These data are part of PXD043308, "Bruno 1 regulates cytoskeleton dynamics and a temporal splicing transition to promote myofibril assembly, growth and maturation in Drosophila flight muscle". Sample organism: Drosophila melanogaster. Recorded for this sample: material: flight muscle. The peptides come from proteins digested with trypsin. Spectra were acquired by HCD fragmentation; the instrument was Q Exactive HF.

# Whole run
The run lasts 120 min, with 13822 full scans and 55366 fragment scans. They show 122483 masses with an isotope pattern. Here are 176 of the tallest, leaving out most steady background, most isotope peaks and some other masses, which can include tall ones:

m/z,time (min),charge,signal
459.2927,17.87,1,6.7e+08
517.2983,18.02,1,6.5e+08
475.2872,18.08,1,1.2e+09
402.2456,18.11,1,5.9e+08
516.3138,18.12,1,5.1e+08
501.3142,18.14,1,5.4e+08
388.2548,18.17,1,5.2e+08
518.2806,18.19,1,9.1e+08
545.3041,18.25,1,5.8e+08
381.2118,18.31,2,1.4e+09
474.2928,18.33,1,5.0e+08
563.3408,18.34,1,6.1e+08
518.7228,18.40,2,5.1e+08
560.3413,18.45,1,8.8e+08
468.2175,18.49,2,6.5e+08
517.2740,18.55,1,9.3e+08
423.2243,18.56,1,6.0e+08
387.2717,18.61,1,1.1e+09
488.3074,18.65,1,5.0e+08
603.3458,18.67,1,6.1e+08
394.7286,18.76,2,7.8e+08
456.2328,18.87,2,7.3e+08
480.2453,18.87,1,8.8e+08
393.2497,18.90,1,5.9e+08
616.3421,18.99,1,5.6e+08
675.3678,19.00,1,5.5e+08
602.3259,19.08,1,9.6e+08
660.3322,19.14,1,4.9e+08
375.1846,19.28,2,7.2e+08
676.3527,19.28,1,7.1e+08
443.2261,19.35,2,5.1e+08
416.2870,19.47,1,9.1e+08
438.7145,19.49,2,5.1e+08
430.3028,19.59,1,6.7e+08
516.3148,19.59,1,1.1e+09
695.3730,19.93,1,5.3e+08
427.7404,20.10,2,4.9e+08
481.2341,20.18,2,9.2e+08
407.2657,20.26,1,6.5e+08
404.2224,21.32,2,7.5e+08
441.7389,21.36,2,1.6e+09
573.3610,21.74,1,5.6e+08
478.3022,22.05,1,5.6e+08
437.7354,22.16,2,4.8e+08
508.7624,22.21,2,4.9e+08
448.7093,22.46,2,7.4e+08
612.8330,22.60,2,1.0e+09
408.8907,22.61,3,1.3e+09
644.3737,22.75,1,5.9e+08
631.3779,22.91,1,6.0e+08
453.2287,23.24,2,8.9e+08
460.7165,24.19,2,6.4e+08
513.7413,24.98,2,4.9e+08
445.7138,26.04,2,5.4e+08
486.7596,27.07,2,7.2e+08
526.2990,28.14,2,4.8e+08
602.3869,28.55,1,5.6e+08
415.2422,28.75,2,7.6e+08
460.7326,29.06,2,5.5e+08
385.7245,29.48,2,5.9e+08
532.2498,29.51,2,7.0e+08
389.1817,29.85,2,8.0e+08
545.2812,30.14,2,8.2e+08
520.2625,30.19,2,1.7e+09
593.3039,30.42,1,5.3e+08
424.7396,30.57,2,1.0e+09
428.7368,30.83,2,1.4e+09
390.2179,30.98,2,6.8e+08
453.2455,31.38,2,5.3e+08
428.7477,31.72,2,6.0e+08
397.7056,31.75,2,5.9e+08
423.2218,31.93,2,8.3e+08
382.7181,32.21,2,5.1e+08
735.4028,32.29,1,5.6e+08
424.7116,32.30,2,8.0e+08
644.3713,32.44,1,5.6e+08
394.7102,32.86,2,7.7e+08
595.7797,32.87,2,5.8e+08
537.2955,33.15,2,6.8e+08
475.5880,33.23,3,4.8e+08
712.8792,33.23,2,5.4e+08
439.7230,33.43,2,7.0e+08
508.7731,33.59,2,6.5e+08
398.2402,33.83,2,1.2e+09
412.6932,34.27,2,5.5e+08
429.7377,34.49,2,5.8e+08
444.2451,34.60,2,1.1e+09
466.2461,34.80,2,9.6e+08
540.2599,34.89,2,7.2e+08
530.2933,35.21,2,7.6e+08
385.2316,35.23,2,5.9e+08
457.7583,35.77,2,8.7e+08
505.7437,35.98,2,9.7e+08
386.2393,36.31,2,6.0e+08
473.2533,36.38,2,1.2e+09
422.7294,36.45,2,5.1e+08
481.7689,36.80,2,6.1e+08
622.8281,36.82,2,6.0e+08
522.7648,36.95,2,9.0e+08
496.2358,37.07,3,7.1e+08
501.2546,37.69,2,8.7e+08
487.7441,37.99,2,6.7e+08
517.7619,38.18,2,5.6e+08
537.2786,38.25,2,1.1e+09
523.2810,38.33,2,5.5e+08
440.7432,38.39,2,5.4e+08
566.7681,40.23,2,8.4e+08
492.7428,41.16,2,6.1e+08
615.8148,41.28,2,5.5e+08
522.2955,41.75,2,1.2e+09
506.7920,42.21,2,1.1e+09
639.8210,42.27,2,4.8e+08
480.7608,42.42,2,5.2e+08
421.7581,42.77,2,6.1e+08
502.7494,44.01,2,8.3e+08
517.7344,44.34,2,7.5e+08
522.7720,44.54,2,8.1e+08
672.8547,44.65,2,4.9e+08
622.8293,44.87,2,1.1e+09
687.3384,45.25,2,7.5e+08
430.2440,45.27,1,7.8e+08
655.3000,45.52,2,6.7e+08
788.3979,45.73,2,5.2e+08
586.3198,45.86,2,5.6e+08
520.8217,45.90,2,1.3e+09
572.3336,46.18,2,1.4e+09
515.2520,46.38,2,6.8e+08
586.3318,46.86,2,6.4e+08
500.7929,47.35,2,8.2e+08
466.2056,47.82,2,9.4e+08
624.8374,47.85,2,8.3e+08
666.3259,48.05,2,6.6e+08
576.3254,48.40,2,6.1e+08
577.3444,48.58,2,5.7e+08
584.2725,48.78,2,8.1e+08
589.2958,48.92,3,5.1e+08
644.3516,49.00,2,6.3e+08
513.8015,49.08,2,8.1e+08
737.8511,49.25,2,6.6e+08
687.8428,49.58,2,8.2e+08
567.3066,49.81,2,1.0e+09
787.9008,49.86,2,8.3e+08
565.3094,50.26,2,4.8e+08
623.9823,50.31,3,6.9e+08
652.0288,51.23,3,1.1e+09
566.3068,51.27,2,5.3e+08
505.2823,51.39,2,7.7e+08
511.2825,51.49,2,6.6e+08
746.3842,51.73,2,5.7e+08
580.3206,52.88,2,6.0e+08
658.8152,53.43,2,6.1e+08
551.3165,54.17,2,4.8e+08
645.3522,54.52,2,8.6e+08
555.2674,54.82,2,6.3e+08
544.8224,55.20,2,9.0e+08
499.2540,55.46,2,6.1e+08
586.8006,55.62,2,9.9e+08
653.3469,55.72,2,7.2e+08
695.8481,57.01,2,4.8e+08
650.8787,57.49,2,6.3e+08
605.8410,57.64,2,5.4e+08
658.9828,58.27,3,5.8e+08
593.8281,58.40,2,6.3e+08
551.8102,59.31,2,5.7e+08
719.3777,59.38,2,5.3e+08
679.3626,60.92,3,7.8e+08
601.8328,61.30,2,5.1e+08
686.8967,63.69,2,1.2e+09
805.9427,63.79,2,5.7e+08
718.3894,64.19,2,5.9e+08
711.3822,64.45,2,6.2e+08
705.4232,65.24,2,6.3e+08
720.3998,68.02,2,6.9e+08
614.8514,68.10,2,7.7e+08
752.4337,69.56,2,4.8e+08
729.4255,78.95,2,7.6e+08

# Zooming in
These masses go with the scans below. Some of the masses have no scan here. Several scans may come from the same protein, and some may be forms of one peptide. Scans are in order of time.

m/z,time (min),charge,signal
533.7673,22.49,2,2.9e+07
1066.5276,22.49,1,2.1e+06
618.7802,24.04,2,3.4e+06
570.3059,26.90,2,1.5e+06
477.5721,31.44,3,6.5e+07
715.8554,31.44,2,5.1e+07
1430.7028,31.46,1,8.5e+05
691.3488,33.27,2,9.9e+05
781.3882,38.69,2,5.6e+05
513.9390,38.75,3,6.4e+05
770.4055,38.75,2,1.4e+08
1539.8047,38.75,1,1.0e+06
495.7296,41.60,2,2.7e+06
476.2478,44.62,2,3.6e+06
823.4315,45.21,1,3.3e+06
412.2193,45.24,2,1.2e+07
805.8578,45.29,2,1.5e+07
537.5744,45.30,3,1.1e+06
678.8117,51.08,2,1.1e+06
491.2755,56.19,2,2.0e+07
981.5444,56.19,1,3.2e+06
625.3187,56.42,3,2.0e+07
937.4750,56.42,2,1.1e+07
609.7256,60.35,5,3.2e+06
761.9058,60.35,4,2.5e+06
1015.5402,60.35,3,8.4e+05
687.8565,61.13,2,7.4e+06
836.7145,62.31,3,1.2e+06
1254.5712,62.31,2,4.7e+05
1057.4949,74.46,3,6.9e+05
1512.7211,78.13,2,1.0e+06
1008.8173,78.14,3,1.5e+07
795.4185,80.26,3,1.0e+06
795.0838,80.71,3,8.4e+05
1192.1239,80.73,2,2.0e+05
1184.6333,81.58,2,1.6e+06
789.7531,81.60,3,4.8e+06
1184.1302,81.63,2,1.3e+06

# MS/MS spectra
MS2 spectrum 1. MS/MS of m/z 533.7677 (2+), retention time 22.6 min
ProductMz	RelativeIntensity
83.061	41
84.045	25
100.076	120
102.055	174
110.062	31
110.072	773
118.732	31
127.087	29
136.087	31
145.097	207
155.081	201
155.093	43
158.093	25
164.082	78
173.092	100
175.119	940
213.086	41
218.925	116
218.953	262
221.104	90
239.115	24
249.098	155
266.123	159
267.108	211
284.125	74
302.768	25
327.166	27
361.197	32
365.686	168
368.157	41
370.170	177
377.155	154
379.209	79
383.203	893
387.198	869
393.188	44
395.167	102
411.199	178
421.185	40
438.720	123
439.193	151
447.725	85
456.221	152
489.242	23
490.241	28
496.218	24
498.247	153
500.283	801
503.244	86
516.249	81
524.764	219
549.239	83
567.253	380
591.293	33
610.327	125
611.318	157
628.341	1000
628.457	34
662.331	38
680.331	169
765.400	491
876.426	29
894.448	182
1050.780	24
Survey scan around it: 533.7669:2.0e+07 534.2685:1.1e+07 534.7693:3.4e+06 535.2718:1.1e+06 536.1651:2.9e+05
Plausible peptides: {"ATEHQIPDR": 0.99}
Source protein: Glutamate dehydrogenase, mitochondrial (Gdh, P54385)
Peak identities: 84.045 imm. E-H2O | 102.055 imm. E | 110.072 imm. H | 145.097 a(2)+ | 155.081 b(2)-H2O+ | 158.093 y(1)-NH3+ | 173.092 b(2)+ | 175.119 y(1)+ | 213.086 internal PD | 239.115 internal EH-CO | 249.098 internal EH-H2O | 266.123 internal HQ | 267.108 internal EH | 368.157 internal TEH | 370.170 y(3)-NH3+ | 377.155 internal EHQ-H2O | 379.209 internal HQI | 383.203 y(6)++ | 387.198 y(3)+ | 395.167 internal EHQ | 411.199 a(4)+ | 421.185 b(4)-H2O+ | 438.720 y(7)-H2O++ | 439.193 b(4)+ | 447.725 y(7)++ | 489.242 y(8)-H2O++ | 496.218 internal TEHQ | 498.247 y(8)++ | 500.283 y(4)+ | 524.764 parent-H2O++ | 549.239 b(5)-H2O+ | 567.253 b(5)+ | 610.327 y(5)-H2O+ | 611.318 y(5)-NH3+ | 628.341 y(5)+ | 662.331 b(6)-H2O+ | 680.331 b(6)+ | 765.400 y(6)+ | 876.426 y(7)-H2O+ | 894.448 y(7)+

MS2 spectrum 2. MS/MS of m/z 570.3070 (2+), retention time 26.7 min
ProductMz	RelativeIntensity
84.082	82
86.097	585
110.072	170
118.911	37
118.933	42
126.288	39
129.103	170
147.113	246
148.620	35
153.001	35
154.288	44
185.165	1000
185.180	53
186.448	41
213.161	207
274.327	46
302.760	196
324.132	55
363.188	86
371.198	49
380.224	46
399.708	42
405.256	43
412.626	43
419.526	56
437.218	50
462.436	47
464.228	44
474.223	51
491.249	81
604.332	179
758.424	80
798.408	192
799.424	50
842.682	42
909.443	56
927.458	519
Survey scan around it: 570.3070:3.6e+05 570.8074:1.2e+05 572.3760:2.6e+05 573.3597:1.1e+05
Plausible peptides: {"VIEGHLQSEK": 0.99}
Source protein: Peroxin-19 (CG5325-RA, H0RND5)
Peak identities: 84.082 imm. K-NH3 | 86.097 imm. L/I | 110.072 imm. H | 129.103 y(1)-H2O+ | 147.113 y(1)+ | 185.165 a(2)+ | 213.161 b(2)+ | 324.132 internal EGH | 363.188 y(3)+ | 371.198 y(6)++ | 399.708 y(7)++ | 437.218 internal IEGH | 464.228 y(8)++ | 474.223 y(4)-NH3+ | 491.249 y(4)+ | 604.332 y(5)+ | 798.408 y(7)+ | 909.443 y(8)-H2O+ | 927.458 y(8)+

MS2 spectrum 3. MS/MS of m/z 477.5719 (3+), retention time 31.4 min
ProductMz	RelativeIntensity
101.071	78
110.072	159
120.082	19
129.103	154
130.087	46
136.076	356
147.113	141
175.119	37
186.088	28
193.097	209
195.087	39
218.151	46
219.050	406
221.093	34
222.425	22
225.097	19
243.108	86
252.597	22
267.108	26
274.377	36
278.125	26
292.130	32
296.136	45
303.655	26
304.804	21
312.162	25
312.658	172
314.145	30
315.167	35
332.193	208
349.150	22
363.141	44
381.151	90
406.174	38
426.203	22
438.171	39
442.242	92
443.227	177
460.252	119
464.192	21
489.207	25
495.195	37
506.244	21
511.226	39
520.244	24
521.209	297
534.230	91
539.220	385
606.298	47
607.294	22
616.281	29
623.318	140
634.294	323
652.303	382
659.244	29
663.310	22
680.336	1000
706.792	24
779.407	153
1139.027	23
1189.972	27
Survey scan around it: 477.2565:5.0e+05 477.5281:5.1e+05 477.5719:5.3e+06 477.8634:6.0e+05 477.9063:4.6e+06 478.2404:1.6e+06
Plausible peptides: {"NEHGTIVGYQNAK": 0.99}
Source protein: Glutamate dehydrogenase, mitochondrial (Gdh, P54385)
Peak identities: 101.071 imm. Q | 110.072 imm. H | 129.103 y(1)-H2O+ | 130.087 y(1)-NH3+ | 136.076 imm. Y | 147.113 y(1)+ | 186.088 internal NA | 193.097 internal GY-CO | 195.087 internal HG | 218.151 y(2)+ | 221.093 internal GY | 243.108 internal QN | 267.108 internal EH | 278.125 internal HGT-H2O | 292.130 internal YQ | 296.136 internal HGT | 312.162 y(5)++ | 314.145 internal QNA | 315.167 y(3)-NH3+ | 332.193 y(3)+ | 349.150 internal GYQ | 363.141 b(3)-H2O+ | 381.151 b(3)+ | 406.174 internal YQN | 438.171 b(4)+ | 442.242 y(4)-H2O+ | 443.227 y(4)-NH3+ | 460.252 y(4)+ | 511.226 a(5)+ | 521.209 b(5)-H2O+ | 539.220 b(5)+ | 623.318 y(5)+ | 634.294 b(6)-H2O+ | 652.303 b(6)+ | 663.310 y(6)-NH3+ | 680.336 y(6)+ | 779.407 y(7)+

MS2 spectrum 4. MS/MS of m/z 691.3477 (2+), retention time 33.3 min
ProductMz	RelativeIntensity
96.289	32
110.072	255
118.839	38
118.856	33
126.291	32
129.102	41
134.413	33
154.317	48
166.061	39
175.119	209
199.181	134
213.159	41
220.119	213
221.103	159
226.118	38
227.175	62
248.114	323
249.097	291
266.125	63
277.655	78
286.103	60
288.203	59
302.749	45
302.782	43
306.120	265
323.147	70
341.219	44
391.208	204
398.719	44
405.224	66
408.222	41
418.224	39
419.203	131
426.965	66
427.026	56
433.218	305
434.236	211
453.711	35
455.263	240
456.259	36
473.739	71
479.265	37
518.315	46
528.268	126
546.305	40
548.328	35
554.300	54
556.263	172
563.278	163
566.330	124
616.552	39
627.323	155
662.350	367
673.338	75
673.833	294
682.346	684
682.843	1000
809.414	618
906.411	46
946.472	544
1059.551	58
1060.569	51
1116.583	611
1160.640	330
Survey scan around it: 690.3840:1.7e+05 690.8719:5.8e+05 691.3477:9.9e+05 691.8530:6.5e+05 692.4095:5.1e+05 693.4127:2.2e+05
Plausible peptides: {"QHGLHFVETSAR": 0.90}
Source protein: RE37651p (Rab39, Q8SYS5)
Peak identities: 110.072 imm. H | 175.119 y(1)+ | 248.114 b(2)-H2O+ | 249.097 b(2)-NH3+ | 266.125 b(2)+ | 306.120 b(3)-NH3+ | 323.147 b(3)+ | 418.224 b(4)-H2O+ | 419.203 b(4)-NH3+ | 434.236 y(4)+ | 473.739 y(8)++ | 556.263 b(5)-NH3+ | 563.278 y(5)+ | 627.323 y(11)++ | 662.350 y(6)+ | 682.346 parent-H2O++ | 682.843 parent-NH3++ | 809.414 y(7)+ | 946.472 y(8)+ | 1059.551 y(9)+ | 1116.583 y(10)+

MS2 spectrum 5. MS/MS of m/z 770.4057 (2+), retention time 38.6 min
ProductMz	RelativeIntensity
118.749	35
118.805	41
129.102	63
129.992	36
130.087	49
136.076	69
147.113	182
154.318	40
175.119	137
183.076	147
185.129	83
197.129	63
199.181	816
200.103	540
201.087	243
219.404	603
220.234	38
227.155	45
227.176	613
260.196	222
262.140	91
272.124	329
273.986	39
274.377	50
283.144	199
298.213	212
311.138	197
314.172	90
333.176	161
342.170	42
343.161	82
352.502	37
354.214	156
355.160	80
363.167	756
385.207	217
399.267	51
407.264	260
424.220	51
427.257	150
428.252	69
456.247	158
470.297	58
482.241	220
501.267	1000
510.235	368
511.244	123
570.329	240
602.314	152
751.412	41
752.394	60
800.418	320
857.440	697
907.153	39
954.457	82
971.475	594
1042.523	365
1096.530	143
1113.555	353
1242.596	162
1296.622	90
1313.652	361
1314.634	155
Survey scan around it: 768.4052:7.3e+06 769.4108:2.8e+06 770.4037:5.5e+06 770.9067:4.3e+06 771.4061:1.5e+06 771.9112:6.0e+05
Plausible peptides: {"IIAEAANGPTTPAADK": 0.99}
Source protein: Glutamate dehydrogenase, mitochondrial (Gdh, P54385)
Peak identities: 129.102 y(1)-H2O+ | 130.087 y(1)-NH3+ | 147.113 y(1)+ | 183.076 internal AE-H2O | 185.129 internal IA | 199.181 a(2)+ | 201.087 internal AE | 227.176 b(2)+ | 262.140 y(2)+ | 272.124 internal AEA | 298.213 b(3)+ | 314.172 internal IAE | 333.176 y(3)+ | 343.161 internal AEAA | 355.160 internal PAAD | 385.207 internal IAEA | 427.257 b(4)+ | 501.267 y(5)+ | 602.314 y(6)+ | 800.418 y(8)+ | 857.440 y(9)+ | 954.457 y(10)-NH3+ | 971.475 y(10)+ | 1042.523 y(11)+ | 1096.530 y(12)-NH3+ | 1113.555 y(12)+ | 1242.596 y(13)+

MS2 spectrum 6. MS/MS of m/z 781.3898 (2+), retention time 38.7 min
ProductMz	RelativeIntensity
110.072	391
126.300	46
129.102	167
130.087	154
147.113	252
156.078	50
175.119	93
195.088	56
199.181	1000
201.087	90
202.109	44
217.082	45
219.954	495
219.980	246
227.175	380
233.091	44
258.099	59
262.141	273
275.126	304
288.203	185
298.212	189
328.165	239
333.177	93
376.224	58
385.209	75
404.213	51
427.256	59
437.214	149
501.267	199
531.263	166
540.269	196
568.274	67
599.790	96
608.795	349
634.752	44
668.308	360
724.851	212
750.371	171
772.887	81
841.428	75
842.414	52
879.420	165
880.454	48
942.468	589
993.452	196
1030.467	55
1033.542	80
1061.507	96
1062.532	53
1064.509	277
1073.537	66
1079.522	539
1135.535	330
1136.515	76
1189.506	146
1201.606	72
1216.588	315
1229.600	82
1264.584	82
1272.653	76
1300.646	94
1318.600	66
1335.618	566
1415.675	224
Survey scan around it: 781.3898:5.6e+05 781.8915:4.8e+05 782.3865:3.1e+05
Plausible peptides: no peptide assigned

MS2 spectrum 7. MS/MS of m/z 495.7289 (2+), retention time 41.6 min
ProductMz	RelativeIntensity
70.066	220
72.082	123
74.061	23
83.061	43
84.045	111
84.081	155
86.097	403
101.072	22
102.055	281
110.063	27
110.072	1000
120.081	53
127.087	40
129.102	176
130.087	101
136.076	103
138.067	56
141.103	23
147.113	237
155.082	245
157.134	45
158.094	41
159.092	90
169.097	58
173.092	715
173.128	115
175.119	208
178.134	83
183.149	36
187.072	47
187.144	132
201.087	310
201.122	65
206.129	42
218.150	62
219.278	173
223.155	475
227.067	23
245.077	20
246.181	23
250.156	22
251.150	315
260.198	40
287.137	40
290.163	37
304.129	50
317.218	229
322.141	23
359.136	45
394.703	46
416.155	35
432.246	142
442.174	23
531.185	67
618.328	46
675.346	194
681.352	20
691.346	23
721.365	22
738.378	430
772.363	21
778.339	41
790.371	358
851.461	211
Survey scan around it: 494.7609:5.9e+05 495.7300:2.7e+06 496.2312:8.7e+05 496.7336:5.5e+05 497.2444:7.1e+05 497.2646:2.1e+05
Plausible peptides: {"AEDGWDGIK": 0.99}
Source protein: RE37651p (Rab39, Q8SYS5)
Peak identities: 84.045 imm. E-H2O | 84.081 imm. K-NH3 | 86.097 imm. L/I | 102.055 imm. E | 129.102 y(1)-H2O+ | 130.087 y(1)-NH3+ | 147.113 y(1)+ | 159.092 imm. W | 173.092 a(2)+ | 201.087 b(2)+ | 260.198 y(2)+ | 317.218 y(3)+ | 359.136 internal DGW | 416.155 internal GWDG | 432.246 y(4)+ | 618.328 y(5)+ | 675.346 y(6)+ | 772.363 y(7)-H2O+ | 790.371 y(7)+

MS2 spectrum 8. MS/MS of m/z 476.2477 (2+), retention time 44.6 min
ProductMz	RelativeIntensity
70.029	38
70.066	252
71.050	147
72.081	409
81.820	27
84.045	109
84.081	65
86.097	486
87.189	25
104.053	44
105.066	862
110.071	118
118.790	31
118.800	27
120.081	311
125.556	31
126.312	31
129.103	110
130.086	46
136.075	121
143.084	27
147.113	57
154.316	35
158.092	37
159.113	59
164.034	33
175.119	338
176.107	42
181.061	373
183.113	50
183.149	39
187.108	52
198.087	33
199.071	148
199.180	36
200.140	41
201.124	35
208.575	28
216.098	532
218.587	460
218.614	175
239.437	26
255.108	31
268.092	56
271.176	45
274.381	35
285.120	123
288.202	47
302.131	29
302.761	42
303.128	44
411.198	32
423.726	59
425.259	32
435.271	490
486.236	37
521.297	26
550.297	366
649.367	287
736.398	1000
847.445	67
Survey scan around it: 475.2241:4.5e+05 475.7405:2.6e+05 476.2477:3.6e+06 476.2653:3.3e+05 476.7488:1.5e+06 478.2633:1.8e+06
Plausible peptides: {"SQSVDFLR": 0.99}
Source protein: Frataxin homolog, mitochondrial (fh, Q9W385)
Peak identities: 72.081 imm. V | 84.045 imm. Q-NH3 | 86.097 imm. L/I | 120.081 imm. F | 158.092 y(1)-NH3+ | 159.113 internal SV-CO | 175.119 y(1)+ | 187.108 internal SV | 198.087 b(2)-H2O+ | 199.071 b(2)-NH3+ | 216.098 b(2)+ | 271.176 y(2)-NH3+ | 285.120 b(3)-H2O+ | 288.202 y(2)+ | 303.128 b(3)+ | 423.726 y(7)-H2O++ | 435.271 y(3)+ | 550.297 y(4)+ | 649.367 y(5)+ | 736.398 y(6)+

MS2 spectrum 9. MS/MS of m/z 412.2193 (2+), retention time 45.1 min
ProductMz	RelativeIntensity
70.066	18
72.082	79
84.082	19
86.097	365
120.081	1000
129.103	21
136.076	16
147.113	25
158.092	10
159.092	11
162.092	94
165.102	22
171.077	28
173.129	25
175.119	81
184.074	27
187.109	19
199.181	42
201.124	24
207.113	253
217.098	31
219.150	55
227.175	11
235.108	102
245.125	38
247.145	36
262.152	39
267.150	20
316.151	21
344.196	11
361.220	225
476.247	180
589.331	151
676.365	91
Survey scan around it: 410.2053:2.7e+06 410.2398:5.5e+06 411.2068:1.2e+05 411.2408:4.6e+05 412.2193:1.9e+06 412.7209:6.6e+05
Plausible peptides: {"FSLDVSR": 0.99}
Source protein: Glutamate dehydrogenase, mitochondrial (Gdh, P54385)
Peak identities: 72.082 imm. V | 86.097 imm. L/I | 120.081 imm. F | 158.092 y(1)-NH3+ | 173.129 internal SL-CO | 175.119 y(1)+ | 187.109 internal VS | 201.124 internal SL | 207.113 a(2)+ | 217.098 b(2)-H2O+ | 235.108 b(2)+ | 245.125 y(2)-NH3+ | 262.152 y(2)+ | 316.151 internal SLD | 344.196 y(3)-NH3+ | 361.220 y(3)+ | 476.247 y(4)+ | 589.331 y(5)+ | 676.365 y(6)+

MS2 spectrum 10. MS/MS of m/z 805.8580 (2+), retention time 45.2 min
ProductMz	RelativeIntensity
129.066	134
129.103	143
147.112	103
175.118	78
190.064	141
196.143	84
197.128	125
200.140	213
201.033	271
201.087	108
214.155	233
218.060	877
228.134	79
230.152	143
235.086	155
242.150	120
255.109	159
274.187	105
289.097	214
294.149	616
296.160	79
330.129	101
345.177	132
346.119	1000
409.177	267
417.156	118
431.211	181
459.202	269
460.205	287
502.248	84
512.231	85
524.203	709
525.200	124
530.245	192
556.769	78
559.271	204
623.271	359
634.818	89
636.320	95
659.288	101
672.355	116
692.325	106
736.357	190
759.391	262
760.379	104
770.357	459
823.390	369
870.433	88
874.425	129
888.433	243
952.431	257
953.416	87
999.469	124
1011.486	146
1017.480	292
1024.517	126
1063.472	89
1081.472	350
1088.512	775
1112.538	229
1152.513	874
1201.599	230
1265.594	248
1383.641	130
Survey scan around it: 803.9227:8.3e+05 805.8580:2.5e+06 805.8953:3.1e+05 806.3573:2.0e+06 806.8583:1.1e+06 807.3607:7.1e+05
Plausible peptides: {"GC[Carbamidomethyl]QIAEESLVDDM[Oxidation]K": 0.99}
Source protein: Glutamate dehydrogenase, mitochondrial (Gdh, P54385)
Peak identities: 129.103 y(1)-H2O+ | 147.112 y(1)+ | 190.064 a(2)+ | 201.087 internal AE | 214.155 internal QI-CO | 218.060 b(2)+ | 230.152 y(2)-CH4SO+ | 242.150 internal QI | 289.097 internal C[Carbamidomethyl]Q | 294.149 y(2)+ | 330.129 internal AEE | 345.177 y(3)-CH4SO+ | 346.119 b(3)+ | 409.177 y(3)+ | 431.211 a(4)+ | 459.202 b(4)+ | 460.205 y(4)-CH4SO+ | 502.248 a(5)+ | 512.231 b(5)-H2O+ | 524.203 y(4)+ | 530.245 b(5)+ | 559.271 y(5)-CH4SO+ | 623.271 y(5)+ | 659.288 b(6)+ | 672.355 y(6)-CH4SO+ | 736.357 y(6)+ | 759.391 y(7)-CH4SO+ | 823.390 y(7)+ | 888.433 y(8)-CH4SO+ | 952.431 y(8)+ | 1017.480 y(9)-CH4SO+ | 1063.472 y(9)-H2O+ | 1081.472 y(9)+ | 1088.512 y(10)-CH4SO+ | 1152.513 y(10)+ | 1201.599 y(11)-CH4SO+ | 1265.594 y(11)+

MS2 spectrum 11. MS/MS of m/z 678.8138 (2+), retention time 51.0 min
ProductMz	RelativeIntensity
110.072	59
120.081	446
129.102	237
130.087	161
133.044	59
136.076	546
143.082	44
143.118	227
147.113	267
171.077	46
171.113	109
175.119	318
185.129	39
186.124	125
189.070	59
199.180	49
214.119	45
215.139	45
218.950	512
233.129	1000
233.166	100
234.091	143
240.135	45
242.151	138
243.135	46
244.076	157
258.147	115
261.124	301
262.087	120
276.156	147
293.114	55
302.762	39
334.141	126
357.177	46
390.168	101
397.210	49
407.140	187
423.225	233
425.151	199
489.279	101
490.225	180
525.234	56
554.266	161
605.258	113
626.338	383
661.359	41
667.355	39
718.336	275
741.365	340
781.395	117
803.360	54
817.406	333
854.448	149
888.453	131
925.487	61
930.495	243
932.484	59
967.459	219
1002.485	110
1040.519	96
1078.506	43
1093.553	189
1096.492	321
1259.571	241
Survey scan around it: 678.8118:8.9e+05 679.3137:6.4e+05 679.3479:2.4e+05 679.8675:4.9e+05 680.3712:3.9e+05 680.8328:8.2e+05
Plausible peptides: {"PYEGENLMFEK": 0.99}
Source protein: Glutamate dehydrogenase, mitochondrial (Gdh, P54385)
Peak identities: 120.081 imm. F | 129.102 y(1)-H2O+ | 130.087 y(1)-NH3+ | 136.076 imm. Y | 147.113 y(1)+ | 233.129 a(2)+ | 258.147 y(2)-H2O+ | 261.124 b(2)+ | 276.156 y(2)+ | 293.114 internal YE | 357.177 internal ENL | 390.168 b(3)+ | 423.225 y(3)+ | 554.266 y(4)+ | 667.355 y(5)+ | 781.395 y(6)+ | 803.360 b(7)+ | 967.459 y(8)+ | 1259.571 y(10)+

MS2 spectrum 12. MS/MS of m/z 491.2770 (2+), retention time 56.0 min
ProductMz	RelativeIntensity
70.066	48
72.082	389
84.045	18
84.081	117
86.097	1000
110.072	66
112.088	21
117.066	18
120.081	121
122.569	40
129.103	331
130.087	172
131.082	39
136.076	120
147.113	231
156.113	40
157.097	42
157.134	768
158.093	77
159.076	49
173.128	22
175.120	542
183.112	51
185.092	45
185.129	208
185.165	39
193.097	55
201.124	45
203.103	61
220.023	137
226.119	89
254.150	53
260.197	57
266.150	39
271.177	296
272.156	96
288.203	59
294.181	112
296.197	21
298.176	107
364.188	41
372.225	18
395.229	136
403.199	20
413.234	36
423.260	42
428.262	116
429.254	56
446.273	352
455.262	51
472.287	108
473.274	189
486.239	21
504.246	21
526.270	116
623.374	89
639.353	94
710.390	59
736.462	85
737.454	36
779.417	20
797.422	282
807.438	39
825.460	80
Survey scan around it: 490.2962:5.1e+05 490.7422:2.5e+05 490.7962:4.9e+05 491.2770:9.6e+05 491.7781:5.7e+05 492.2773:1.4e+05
Plausible peptides: {"ALSALMTFK": 0.99}
Source protein: Glutamate dehydrogenase, mitochondrial (Gdh, P54385)
Peak identities: 84.081 imm. K-NH3 | 86.097 imm. L/I | 120.081 imm. F | 129.103 y(1)-H2O+ | 130.087 y(1)-NH3+ | 131.082 internal SA-CO | 147.113 y(1)+ | 157.134 a(2)+ | 159.076 internal SA | 173.128 internal LS-CO | 183.112 internal LS-H2O | 185.129 b(2)+ | 201.124 internal LS | 254.150 b(3)-H2O+ | 294.181 y(2)+ | 395.229 y(3)+ | 403.199 internal SALM | 526.270 y(4)+ | 639.353 y(5)+ | 710.390 y(6)+ | 779.417 y(7)-H2O+ | 797.422 y(7)+

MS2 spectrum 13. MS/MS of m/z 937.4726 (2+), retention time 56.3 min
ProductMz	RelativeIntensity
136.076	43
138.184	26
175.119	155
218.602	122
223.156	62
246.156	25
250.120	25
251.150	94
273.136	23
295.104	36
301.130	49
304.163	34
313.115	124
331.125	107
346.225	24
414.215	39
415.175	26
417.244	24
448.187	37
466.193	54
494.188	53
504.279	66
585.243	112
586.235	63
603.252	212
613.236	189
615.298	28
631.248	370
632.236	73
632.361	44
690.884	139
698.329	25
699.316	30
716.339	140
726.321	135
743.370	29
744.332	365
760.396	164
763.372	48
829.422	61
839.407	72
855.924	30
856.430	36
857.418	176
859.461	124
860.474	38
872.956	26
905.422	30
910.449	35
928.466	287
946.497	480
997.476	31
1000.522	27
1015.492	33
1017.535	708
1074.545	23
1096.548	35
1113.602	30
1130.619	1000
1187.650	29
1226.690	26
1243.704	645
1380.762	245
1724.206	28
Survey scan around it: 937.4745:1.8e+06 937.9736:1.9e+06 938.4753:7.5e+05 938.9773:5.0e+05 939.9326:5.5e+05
Plausible peptides: {"ESNYHLLASVQQSIER": 0.99}
Source protein: Glutamate dehydrogenase, mitochondrial (Gdh, P54385)
Peak identities: 136.076 imm. Y | 175.119 y(1)+ | 223.156 internal HL-CO | 251.150 internal HL | 273.136 internal YH-CO | 301.130 internal YH | 304.163 y(2)+ | 313.115 b(3)-H2O+ | 331.125 b(3)+ | 414.215 internal YHL | 415.175 internal NYH | 417.244 y(3)+ | 466.193 a(4)+ | 494.188 b(4)+ | 504.279 y(4)+ | 603.252 a(5)+ | 613.236 b(5)-H2O+ | 631.248 b(5)+ | 690.884 y(12)++ | 716.339 a(6)+ | 726.321 b(6)-H2O+ | 743.370 y(6)-NH3+ | 744.332 b(6)+ | 760.396 y(6)+ | 829.422 a(7)+ | 839.407 b(7)-H2O+ | 857.418 b(7)+ | 859.461 y(7)+ | 872.956 y(15)++ | 910.449 b(8)-H2O+ | 946.497 y(8)+ | 997.476 b(9)-H2O+ | 1015.492 b(9)+ | 1017.535 y(9)+ | 1096.548 b(10)-H2O+ | 1113.602 y(10)-NH3+ | 1130.619 y(10)+ | 1243.704 y(11)+ | 1380.762 y(12)+

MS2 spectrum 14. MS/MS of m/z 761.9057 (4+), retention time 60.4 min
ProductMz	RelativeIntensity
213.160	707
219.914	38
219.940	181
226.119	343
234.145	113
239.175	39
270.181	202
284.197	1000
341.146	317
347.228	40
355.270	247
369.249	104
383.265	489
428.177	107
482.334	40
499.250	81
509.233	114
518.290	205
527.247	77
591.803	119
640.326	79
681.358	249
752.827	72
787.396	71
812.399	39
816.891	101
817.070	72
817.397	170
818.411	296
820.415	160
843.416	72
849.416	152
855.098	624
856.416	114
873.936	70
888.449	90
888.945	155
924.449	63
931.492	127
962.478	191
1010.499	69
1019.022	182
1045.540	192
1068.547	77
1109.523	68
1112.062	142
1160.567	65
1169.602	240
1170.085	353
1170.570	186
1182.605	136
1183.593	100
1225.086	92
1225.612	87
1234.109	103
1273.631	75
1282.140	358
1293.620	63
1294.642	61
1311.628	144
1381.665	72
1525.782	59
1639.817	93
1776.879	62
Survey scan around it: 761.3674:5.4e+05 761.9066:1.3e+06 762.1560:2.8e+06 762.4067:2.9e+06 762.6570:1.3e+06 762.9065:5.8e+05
Plausible peptides: {"VIAVVPQDSVLFHNTIEHNIHYGNLSK": 0.99}
Source protein: Iron-sulfur clusters transporter ABCB7, mitochondrial (ABCB7, Q9W0C5)
Peak identities: 213.160 b(2)+ | 226.119 internal PQ | 234.145 y(2)+ | 270.181 internal AVV | 284.197 b(3)+ | 341.146 internal PQD | 347.228 y(3)+ | 355.270 a(4)+ | 383.265 b(4)+ | 428.177 internal PQDS | 482.334 b(5)+ | 518.290 y(5)+ | 527.247 internal PQDSV | 591.803 y(10)++ | 640.326 internal PQDSVL | 681.358 y(6)+ | 818.411 y(7)+ | 820.415 y(14)++ | 855.098 y(22)+++ | 888.945 y(15)++ | 931.492 y(8)+ | 962.478 y(16)++ | 1010.499 y(17)-NH3++ | 1019.022 y(17)++ | 1045.540 y(9)+ | 1068.547 y(18)++ | 1112.062 y(19)++ | 1160.567 y(20)-H2O++ | 1169.602 y(20)++ | 1182.605 y(10)+ | 1225.086 y(21)-NH3++ | 1273.631 y(22)-NH3++ | 1282.140 y(22)++ | 1293.620 y(11)-H2O+ | 1311.628 y(11)+ | 1525.782 y(13)+ | 1639.817 y(14)+ | 1776.879 y(15)+

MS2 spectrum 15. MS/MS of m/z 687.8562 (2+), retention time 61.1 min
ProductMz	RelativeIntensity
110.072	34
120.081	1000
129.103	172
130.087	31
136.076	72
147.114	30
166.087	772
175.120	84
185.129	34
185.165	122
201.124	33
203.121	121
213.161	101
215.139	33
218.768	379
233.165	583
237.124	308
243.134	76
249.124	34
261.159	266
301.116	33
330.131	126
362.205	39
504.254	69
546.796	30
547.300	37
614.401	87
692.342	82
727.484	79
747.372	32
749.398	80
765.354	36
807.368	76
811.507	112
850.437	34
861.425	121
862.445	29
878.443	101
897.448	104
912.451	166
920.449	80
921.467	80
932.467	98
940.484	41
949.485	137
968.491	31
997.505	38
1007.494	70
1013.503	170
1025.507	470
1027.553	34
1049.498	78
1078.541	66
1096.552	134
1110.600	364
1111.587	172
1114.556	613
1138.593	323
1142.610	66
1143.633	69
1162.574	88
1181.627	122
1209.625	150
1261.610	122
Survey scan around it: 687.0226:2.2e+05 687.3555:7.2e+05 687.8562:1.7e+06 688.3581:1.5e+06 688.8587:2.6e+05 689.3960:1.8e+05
Plausible peptides: {"IFTTYRDAGLAF": 0.99}
Source protein: Glutamate dehydrogenase, mitochondrial (Gdh, P54385)
Peak identities: 120.081 imm. F | 136.076 imm. Y | 166.087 y(1)+ | 185.129 internal LA | 233.165 a(2)+ | 237.124 y(2)+ | 249.124 internal FT | 261.159 b(2)+ | 362.205 b(3)+ | 504.254 b(9)-H2O++ | 749.398 y(7)+ | 897.448 b(7)+ | 912.451 y(8)+ | 940.484 a(8)+ | 968.491 b(8)+ | 997.505 a(9)+ | 1007.494 b(9)-H2O+ | 1013.503 y(9)+ | 1025.507 b(9)+ | 1096.552 y(10)-H2O+ | 1110.600 a(10)+ | 1114.556 y(10)+ | 1138.593 b(10)+ | 1181.627 a(11)+ | 1209.625 b(11)+ | 1261.610 y(11)+

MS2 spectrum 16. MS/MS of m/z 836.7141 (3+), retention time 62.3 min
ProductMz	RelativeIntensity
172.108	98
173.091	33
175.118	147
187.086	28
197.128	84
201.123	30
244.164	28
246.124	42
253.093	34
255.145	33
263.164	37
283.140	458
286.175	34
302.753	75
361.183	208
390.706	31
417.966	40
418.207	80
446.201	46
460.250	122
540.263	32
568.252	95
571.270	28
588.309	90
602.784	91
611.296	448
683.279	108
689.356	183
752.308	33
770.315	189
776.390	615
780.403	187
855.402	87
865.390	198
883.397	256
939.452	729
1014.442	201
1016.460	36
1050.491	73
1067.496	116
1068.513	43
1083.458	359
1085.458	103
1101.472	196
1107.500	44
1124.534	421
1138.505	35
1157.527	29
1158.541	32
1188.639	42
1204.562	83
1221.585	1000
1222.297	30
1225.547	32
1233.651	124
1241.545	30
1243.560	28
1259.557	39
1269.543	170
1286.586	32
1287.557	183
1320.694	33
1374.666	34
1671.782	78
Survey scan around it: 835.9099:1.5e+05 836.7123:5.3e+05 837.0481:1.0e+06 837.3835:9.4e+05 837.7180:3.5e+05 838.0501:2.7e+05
Plausible peptides: {"MADLHDSIMSWPGQYSTQVGER": 0.99}
Source protein: Iron-sulfur clusters transporter ABCB7, mitochondrial (ABCB7, Q9W0C5)
Peak identities: 175.118 y(1)+ | 201.123 internal SI | 253.093 internal HD | 283.140 internal PGQ | 361.183 y(3)+ | 446.201 internal PGQY | 460.250 y(4)+ | 540.263 a(5)+ | 568.252 b(5)+ | 588.309 y(5)+ | 602.784 y(11)-NH3++ | 611.296 y(11)++ | 683.279 b(6)+ | 689.356 y(6)+ | 752.308 b(7)-H2O+ | 770.315 b(7)+ | 776.390 y(7)+ | 855.402 a(8)+ | 865.390 b(8)-H2O+ | 883.397 b(8)+ | 939.452 y(8)+ | 1014.442 b(9)+ | 1050.491 y(9)-NH3+ | 1083.458 b(10)-H2O+ | 1101.472 b(10)+ | 1107.500 y(10)-NH3+ | 1124.534 y(10)+ | 1204.562 y(11)-NH3+ | 1221.585 y(11)+ | 1259.557 a(11)+ | 1269.543 b(11)-H2O+ | 1287.557 b(11)+

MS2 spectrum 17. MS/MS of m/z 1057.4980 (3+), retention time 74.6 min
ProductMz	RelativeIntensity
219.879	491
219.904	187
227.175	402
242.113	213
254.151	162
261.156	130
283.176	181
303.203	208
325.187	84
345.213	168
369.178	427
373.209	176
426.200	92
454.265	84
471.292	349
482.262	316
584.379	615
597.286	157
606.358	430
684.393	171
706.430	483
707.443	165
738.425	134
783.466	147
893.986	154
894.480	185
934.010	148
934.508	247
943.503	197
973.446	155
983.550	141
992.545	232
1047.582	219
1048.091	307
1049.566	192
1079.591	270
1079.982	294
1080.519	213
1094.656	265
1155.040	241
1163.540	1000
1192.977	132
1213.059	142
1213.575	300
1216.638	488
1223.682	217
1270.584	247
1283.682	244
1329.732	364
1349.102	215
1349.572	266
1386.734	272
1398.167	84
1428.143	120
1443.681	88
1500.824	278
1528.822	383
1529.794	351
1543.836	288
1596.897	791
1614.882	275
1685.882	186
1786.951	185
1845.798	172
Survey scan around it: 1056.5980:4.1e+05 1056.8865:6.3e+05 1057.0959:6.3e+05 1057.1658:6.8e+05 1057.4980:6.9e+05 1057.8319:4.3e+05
Plausible peptides: {"GFIGPGVDVPAPDMGTGEREMSWIADTYAK at M+3": 0.60}
Source protein: Glutamate dehydrogenase, mitochondrial (Gdh, P54385), if the peptide is right
Peak identities: 482.262 y(4)+ | 597.286 y(5)+ | 973.446 y(17)++ | 1163.540 y(21)++ | 1213.059 y(22)++ | 1270.584 y(23)++

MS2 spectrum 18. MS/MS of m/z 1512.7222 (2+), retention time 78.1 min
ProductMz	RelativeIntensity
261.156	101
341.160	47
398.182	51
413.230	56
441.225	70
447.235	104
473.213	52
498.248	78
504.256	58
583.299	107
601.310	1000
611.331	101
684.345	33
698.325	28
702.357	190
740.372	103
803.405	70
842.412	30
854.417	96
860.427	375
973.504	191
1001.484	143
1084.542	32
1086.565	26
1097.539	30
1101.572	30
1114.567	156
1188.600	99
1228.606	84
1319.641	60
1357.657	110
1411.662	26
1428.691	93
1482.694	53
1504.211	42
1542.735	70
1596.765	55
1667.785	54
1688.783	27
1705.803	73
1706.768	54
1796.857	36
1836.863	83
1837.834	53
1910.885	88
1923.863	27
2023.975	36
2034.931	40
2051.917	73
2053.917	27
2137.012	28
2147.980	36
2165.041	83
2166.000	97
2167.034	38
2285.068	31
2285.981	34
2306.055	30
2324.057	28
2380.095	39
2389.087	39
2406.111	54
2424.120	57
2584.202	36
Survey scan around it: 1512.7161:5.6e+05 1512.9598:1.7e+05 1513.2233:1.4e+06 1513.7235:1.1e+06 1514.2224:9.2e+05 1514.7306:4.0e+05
Plausible peptides: {"GVFHGLENFINEANYMSQIGTTPGWGGK": 0.99}
Source protein: Glutamate dehydrogenase, mitochondrial (Gdh, P54385)
Peak identities: 261.156 y(3)+ | 341.160 internal PGW | 398.182 internal PGWG | 413.230 a(4)+ | 441.225 b(4)+ | 447.235 y(4)+ | 498.248 b(5)+ | 504.256 y(5)+ | 601.310 y(6)+ | 611.331 b(6)+ | 684.345 y(7)-H2O+ | 702.357 y(7)+ | 740.372 b(7)+ | 803.405 y(8)+ | 842.412 y(9)-H2O+ | 854.417 b(8)+ | 860.427 y(9)+ | 973.504 y(10)+ | 1001.484 b(9)+ | 1084.542 y(11)-NH3+ | 1097.539 b(10)-NH3+ | 1101.572 y(11)+ | 1114.567 b(10)+ | 1188.600 y(12)+ | 1228.606 b(11)+ | 1319.641 y(13)+ | 1357.657 b(12)+ | 1411.662 b(13)-NH3+ | 1428.691 b(13)+ | 1482.694 y(14)+ | 1504.211 parent-NH3++ | 1542.735 b(14)+ | 1667.785 y(16)+ | 1688.783 b(15)-NH3+ | 1705.803 b(15)+ | 1910.885 y(18)+ | 1923.863 b(17)+ | 2051.917 b(18)+ | 2147.980 b(19)-NH3+ | 2285.068 y(21)+ | 2306.055 b(21)-NH3+ | 2406.111 b(22)-H2O+ | 2424.120 b(22)+ | 2584.202 y(24)+

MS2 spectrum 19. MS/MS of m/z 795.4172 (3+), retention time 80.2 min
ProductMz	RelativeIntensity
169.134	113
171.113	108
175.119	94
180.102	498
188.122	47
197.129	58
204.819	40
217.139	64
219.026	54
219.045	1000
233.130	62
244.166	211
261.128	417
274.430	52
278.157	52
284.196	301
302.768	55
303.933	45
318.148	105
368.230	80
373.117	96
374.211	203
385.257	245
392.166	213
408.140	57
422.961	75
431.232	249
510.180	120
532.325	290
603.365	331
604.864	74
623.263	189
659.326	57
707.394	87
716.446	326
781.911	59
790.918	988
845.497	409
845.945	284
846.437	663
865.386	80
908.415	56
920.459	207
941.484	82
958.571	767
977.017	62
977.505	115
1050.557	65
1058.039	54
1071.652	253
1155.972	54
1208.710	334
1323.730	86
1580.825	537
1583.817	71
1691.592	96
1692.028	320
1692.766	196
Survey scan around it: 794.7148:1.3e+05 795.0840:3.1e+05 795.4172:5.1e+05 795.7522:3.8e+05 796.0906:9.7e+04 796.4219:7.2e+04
Plausible peptides: {"GILM[Oxidation]LMQPC[Carbamidomethyl]DHIIEIAFPLR at M+1": 0.99}
Source protein: Glutamate dehydrogenase, mitochondrial (Gdh, P54385)
Peak identities: 171.113 b(2)+ | 175.119 y(1)+ | 261.128 internal LM[Oxidation] | 284.196 b(3)+ | 368.230 y(3)-NH3+ | 373.117 internal PC[Carbamidomethyl]D | 374.211 internal ILM[Oxidation] | 385.257 y(3)+ | 392.166 internal M[Oxidation]LM | 431.232 b(4)+ | 510.180 internal PC[Carbamidomethyl]DH | 532.325 y(4)+ | 603.365 y(5)+ | 604.864 y(10)++ | 623.263 internal PC[Carbamidomethyl]DHI | 716.446 y(6)+ | 781.911 y(13)-H2O++ | 790.918 y(13)++ | 845.497 y(7)+ | 845.945 y(14)-H2O++ | 846.437 y(14)-NH3++ | 920.459 y(15)++ | 958.571 y(8)+ | 977.017 y(16)++ | 1071.652 y(9)+ | 1208.710 y(10)+ | 1323.730 y(11)+ | 1580.825 y(13)+

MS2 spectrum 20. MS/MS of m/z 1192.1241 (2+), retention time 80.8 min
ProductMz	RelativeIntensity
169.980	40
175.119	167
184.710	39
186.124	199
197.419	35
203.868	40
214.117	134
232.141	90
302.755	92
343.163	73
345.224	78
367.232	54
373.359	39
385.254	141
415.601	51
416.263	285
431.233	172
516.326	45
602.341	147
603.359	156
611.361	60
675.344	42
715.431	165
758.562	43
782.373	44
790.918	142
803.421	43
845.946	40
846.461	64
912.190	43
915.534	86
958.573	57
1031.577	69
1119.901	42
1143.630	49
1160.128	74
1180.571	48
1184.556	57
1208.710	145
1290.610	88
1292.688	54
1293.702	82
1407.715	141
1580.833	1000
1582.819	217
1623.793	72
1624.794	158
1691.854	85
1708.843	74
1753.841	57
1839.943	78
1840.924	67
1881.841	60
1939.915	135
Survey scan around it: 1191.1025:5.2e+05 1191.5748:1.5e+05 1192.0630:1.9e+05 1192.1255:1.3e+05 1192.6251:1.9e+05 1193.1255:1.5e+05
Plausible peptides: {"GILM[Oxidation]LMQPC[Carbamidomethyl]DHIIEIAFPLR": 0.90}
Source protein: Glutamate dehydrogenase, mitochondrial (Gdh, P54385)
Peak identities: 175.119 y(1)+ | 367.232 b(4)-CH4SO+ | 385.254 y(3)+ | 431.233 b(4)+ | 603.359 y(5)+ | 611.361 b(6)-CH4SO+ | 675.344 b(6)+ | 790.918 y(13)++ | 803.421 b(7)+ | 845.946 y(14)-H2O++ | 958.573 y(8)+ | 1160.128 parent-CH4SO++ | 1208.710 y(10)+ | 1580.833 y(13)+ | 1691.854 y(14)-NH3+ | 1839.943 y(15)+

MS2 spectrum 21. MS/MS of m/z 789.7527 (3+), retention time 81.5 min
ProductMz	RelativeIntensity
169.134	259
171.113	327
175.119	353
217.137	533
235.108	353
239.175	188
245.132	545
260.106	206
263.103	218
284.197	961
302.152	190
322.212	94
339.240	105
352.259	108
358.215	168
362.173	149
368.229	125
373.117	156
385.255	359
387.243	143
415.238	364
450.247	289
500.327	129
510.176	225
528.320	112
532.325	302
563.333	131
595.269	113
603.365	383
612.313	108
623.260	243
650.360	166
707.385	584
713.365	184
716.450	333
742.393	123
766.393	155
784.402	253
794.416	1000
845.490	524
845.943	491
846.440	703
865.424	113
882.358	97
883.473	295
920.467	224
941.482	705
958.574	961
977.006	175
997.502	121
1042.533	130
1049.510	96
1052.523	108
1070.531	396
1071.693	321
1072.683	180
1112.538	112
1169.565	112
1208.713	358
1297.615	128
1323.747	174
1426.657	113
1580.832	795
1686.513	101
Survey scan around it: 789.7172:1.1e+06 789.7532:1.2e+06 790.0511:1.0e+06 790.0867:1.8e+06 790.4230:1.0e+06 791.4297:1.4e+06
Against scan 20, this peptide measures about 16.00 Da lighter. Recurring here: scan 20's y(1)+, y(3)+, y(5)+, y(8)+, y(10)+ and y(13)+. Shifted by that mass: scan 20's b(4)+ to 415.238.
Plausible peptides: {"GILMLMQPC[Carbamidomethyl]DHIIEIAFPLR": 0.99}
Source protein: Glutamate dehydrogenase, mitochondrial (Gdh, P54385)
Peak identities: 171.113 b(2)+ | 175.119 y(1)+ | 217.137 internal LM-CO | 245.132 internal LM | 260.106 internal MQ | 284.197 b(3)+ | 358.215 internal ILM | 368.229 y(3)-NH3+ | 373.117 internal PC[Carbamidomethyl]D | 385.255 y(3)+ | 387.243 a(4)+ | 415.238 b(4)+ | 500.327 a(5)+ | 510.176 internal PC[Carbamidomethyl]DH | 528.320 b(5)+ | 532.325 y(4)+ | 603.365 y(5)+ | 623.260 internal PC[Carbamidomethyl]DHI | 716.450 y(6)+ | 742.393 y(12)++ | 845.490 y(7)+ | 845.943 y(14)-H2O++ | 846.440 y(14)-NH3++ | 920.467 y(15)++ | 958.574 y(8)+ | 977.006 y(16)++ | 1042.533 y(17)++ | 1208.713 y(10)+ | 1323.747 y(11)+ | 1580.832 y(13)+
Looks chimeric with: DFVLHTAVNDGQEFSGSIFQR (3+), giving 263.103 b(2)+ | 362.173 b(3)+ | 450.247 y(3)+ | 563.333 y(4)+ | 612.313 b(5)+ | 650.360 y(5)+ | 707.385 y(6)+ | 713.365 b(6)+ | 784.402 b(7)+ | 794.416 y(7)+ | 883.473 b(8)+ | 941.482 y(8)+ | 1070.531 y(9)+ | 1112.538 b(10)+ | 1169.565 b(11)+ | 1297.615 b(12)+ | 1426.657 b(13)+

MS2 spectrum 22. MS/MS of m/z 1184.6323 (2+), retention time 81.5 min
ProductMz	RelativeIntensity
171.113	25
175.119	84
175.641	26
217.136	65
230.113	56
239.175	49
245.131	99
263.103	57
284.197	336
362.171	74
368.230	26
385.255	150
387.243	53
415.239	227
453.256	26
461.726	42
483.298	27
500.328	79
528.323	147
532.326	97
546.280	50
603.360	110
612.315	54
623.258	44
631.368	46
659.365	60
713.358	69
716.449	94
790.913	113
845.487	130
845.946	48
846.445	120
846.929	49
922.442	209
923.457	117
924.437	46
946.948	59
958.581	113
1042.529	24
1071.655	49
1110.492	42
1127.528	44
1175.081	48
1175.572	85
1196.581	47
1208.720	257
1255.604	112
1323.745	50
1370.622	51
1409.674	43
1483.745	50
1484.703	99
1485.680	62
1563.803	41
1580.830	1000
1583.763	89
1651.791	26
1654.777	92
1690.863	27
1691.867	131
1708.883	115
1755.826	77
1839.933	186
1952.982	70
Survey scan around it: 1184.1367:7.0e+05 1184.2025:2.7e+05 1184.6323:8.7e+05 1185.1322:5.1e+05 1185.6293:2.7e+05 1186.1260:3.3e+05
Plausible peptides: {"GILMLMQPC[Carbamidomethyl]DHIIEIAFPLR at M+1": 0.99}
Source protein: Glutamate dehydrogenase, mitochondrial (Gdh, P54385)
Peak identities: 171.113 b(2)+ | 175.119 y(1)+ | 217.136 internal LM-CO | 245.131 internal LM | 284.197 b(3)+ | 368.230 y(3)-NH3+ | 385.255 y(3)+ | 387.243 a(4)+ | 415.239 b(4)+ | 500.328 a(5)+ | 528.323 b(5)+ | 532.326 y(4)+ | 603.360 y(5)+ | 623.258 internal PC[Carbamidomethyl]DHI | 631.368 a(6)+ | 659.365 b(6)+ | 716.449 y(6)+ | 790.913 y(13)++ | 845.487 y(7)+ | 845.946 y(14)-H2O++ | 846.445 y(14)-NH3++ | 958.581 y(8)+ | 1042.529 y(17)++ | 1071.655 y(9)+ | 1208.720 y(10)+ | 1323.745 y(11)+ | 1409.674 b(12)+ | 1563.803 y(13)-NH3+ | 1580.830 y(13)+ | 1651.791 b(14)+ | 1690.863 y(14)-H2O+ | 1691.867 y(14)-NH3+ | 1708.883 y(14)+ | 1839.933 y(15)+

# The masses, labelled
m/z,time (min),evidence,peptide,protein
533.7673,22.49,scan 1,ATEHQIPDR,Gdh
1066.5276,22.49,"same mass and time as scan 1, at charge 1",ATEHQIPDR,Gdh
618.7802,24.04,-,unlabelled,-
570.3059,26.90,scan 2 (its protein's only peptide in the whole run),VIEGHLQSEK,Peroxin-19 (H0RND5) (rests on one peptide)
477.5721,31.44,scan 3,NEHGTIVGYQNAK,Gdh
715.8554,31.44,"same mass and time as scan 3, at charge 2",NEHGTIVGYQNAK,Gdh
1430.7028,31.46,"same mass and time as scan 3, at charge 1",NEHGTIVGYQNAK,Gdh
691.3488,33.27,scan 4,QHGLHFVETSAR,Rab39
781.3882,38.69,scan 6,unlabelled,-
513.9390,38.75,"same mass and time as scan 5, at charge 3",IIAEAANGPTTPAADK,Gdh
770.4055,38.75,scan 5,IIAEAANGPTTPAADK,Gdh
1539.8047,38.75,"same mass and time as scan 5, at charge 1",IIAEAANGPTTPAADK,Gdh
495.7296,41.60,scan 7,AEDGWDGIK,Rab39
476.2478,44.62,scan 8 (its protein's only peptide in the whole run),SQSVDFLR,fh (rests on one peptide)
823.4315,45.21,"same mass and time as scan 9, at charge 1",FSLDVSR,Gdh
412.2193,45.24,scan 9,FSLDVSR,Gdh
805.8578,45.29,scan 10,GC[Carbamidomethyl]QIAEESLVDDM[Oxidation]K,Gdh
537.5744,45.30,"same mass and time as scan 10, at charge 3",GC[Carbamidomethyl]QIAEESLVDDM[Oxidation]K,Gdh
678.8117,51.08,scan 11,PYEGENLMFEK,Gdh
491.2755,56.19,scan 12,ALSALMTFK,Gdh
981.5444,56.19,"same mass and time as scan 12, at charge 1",ALSALMTFK,Gdh
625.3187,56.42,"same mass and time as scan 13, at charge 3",ESNYHLLASVQQSIER,Gdh
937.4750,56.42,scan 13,ESNYHLLASVQQSIER,Gdh
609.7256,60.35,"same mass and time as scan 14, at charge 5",VIAVVPQDSVLFHNTIEHNIHYGNLSK,ABCB7
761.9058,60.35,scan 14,VIAVVPQDSVLFHNTIEHNIHYGNLSK,ABCB7
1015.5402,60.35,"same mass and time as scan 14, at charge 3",VIAVVPQDSVLFHNTIEHNIHYGNLSK,ABCB7
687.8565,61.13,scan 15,IFTTYRDAGLAF,Gdh
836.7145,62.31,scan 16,MADLHDSIMSWPGQYSTQVGER,ABCB7
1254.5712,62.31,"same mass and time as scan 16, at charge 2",MADLHDSIMSWPGQYSTQVGER,ABCB7
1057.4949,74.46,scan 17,GFIGPGVDVPAPDMGTGEREMSWIADTYAK at M+3 (uncertain),"Gdh, if the peptide is right"
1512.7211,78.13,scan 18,GVFHGLENFINEANYMSQIGTTPGWGGK,Gdh
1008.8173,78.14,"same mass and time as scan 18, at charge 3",GVFHGLENFINEANYMSQIGTTPGWGGK,Gdh
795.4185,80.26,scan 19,GILM[Oxidation]LMQPC[Carbamidomethyl]DHIIEIAFPLR at M+1,Gdh
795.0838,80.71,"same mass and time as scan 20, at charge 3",GILM[Oxidation]LMQPC[Carbamidomethyl]DHIIEIAFPLR,Gdh
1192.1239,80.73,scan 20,GILM[Oxidation]LMQPC[Carbamidomethyl]DHIIEIAFPLR,Gdh
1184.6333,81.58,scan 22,GILMLMQPC[Carbamidomethyl]DHIIEIAFPLR at M+1,Gdh
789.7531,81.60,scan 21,GILMLMQPC[Carbamidomethyl]DHIIEIAFPLR,Gdh
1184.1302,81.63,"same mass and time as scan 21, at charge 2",GILMLMQPC[Carbamidomethyl]DHIIEIAFPLR,Gdh

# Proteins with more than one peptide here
- Scans 1, 3, 5, 9, 10, 11, 12, 13, 15, 18, 19, 20, 21 and 22: 11 peptides of Glutamate dehydrogenase, mitochondrial (Gdh, P54385). These scans cover residues 37-45, 68-81, 95-114, 143-149, 154-162, 266-293, 344-367, 392-407, 453-468 and 551-562 of its 562 residues. Scan 17 may belong here too.
- Scans 4 and 7: 2 peptides of RE37651p (Rab39, Q8SYS5). These scans cover residues 148-159 and 186-194 of its 218 residues.
- Scans 14 and 16: 2 peptides of Iron-sulfur clusters transporter ABCB7, mitochondrial (ABCB7, Q9W0C5). These scans cover residues 560-586 and 597-618 of its 743 residues.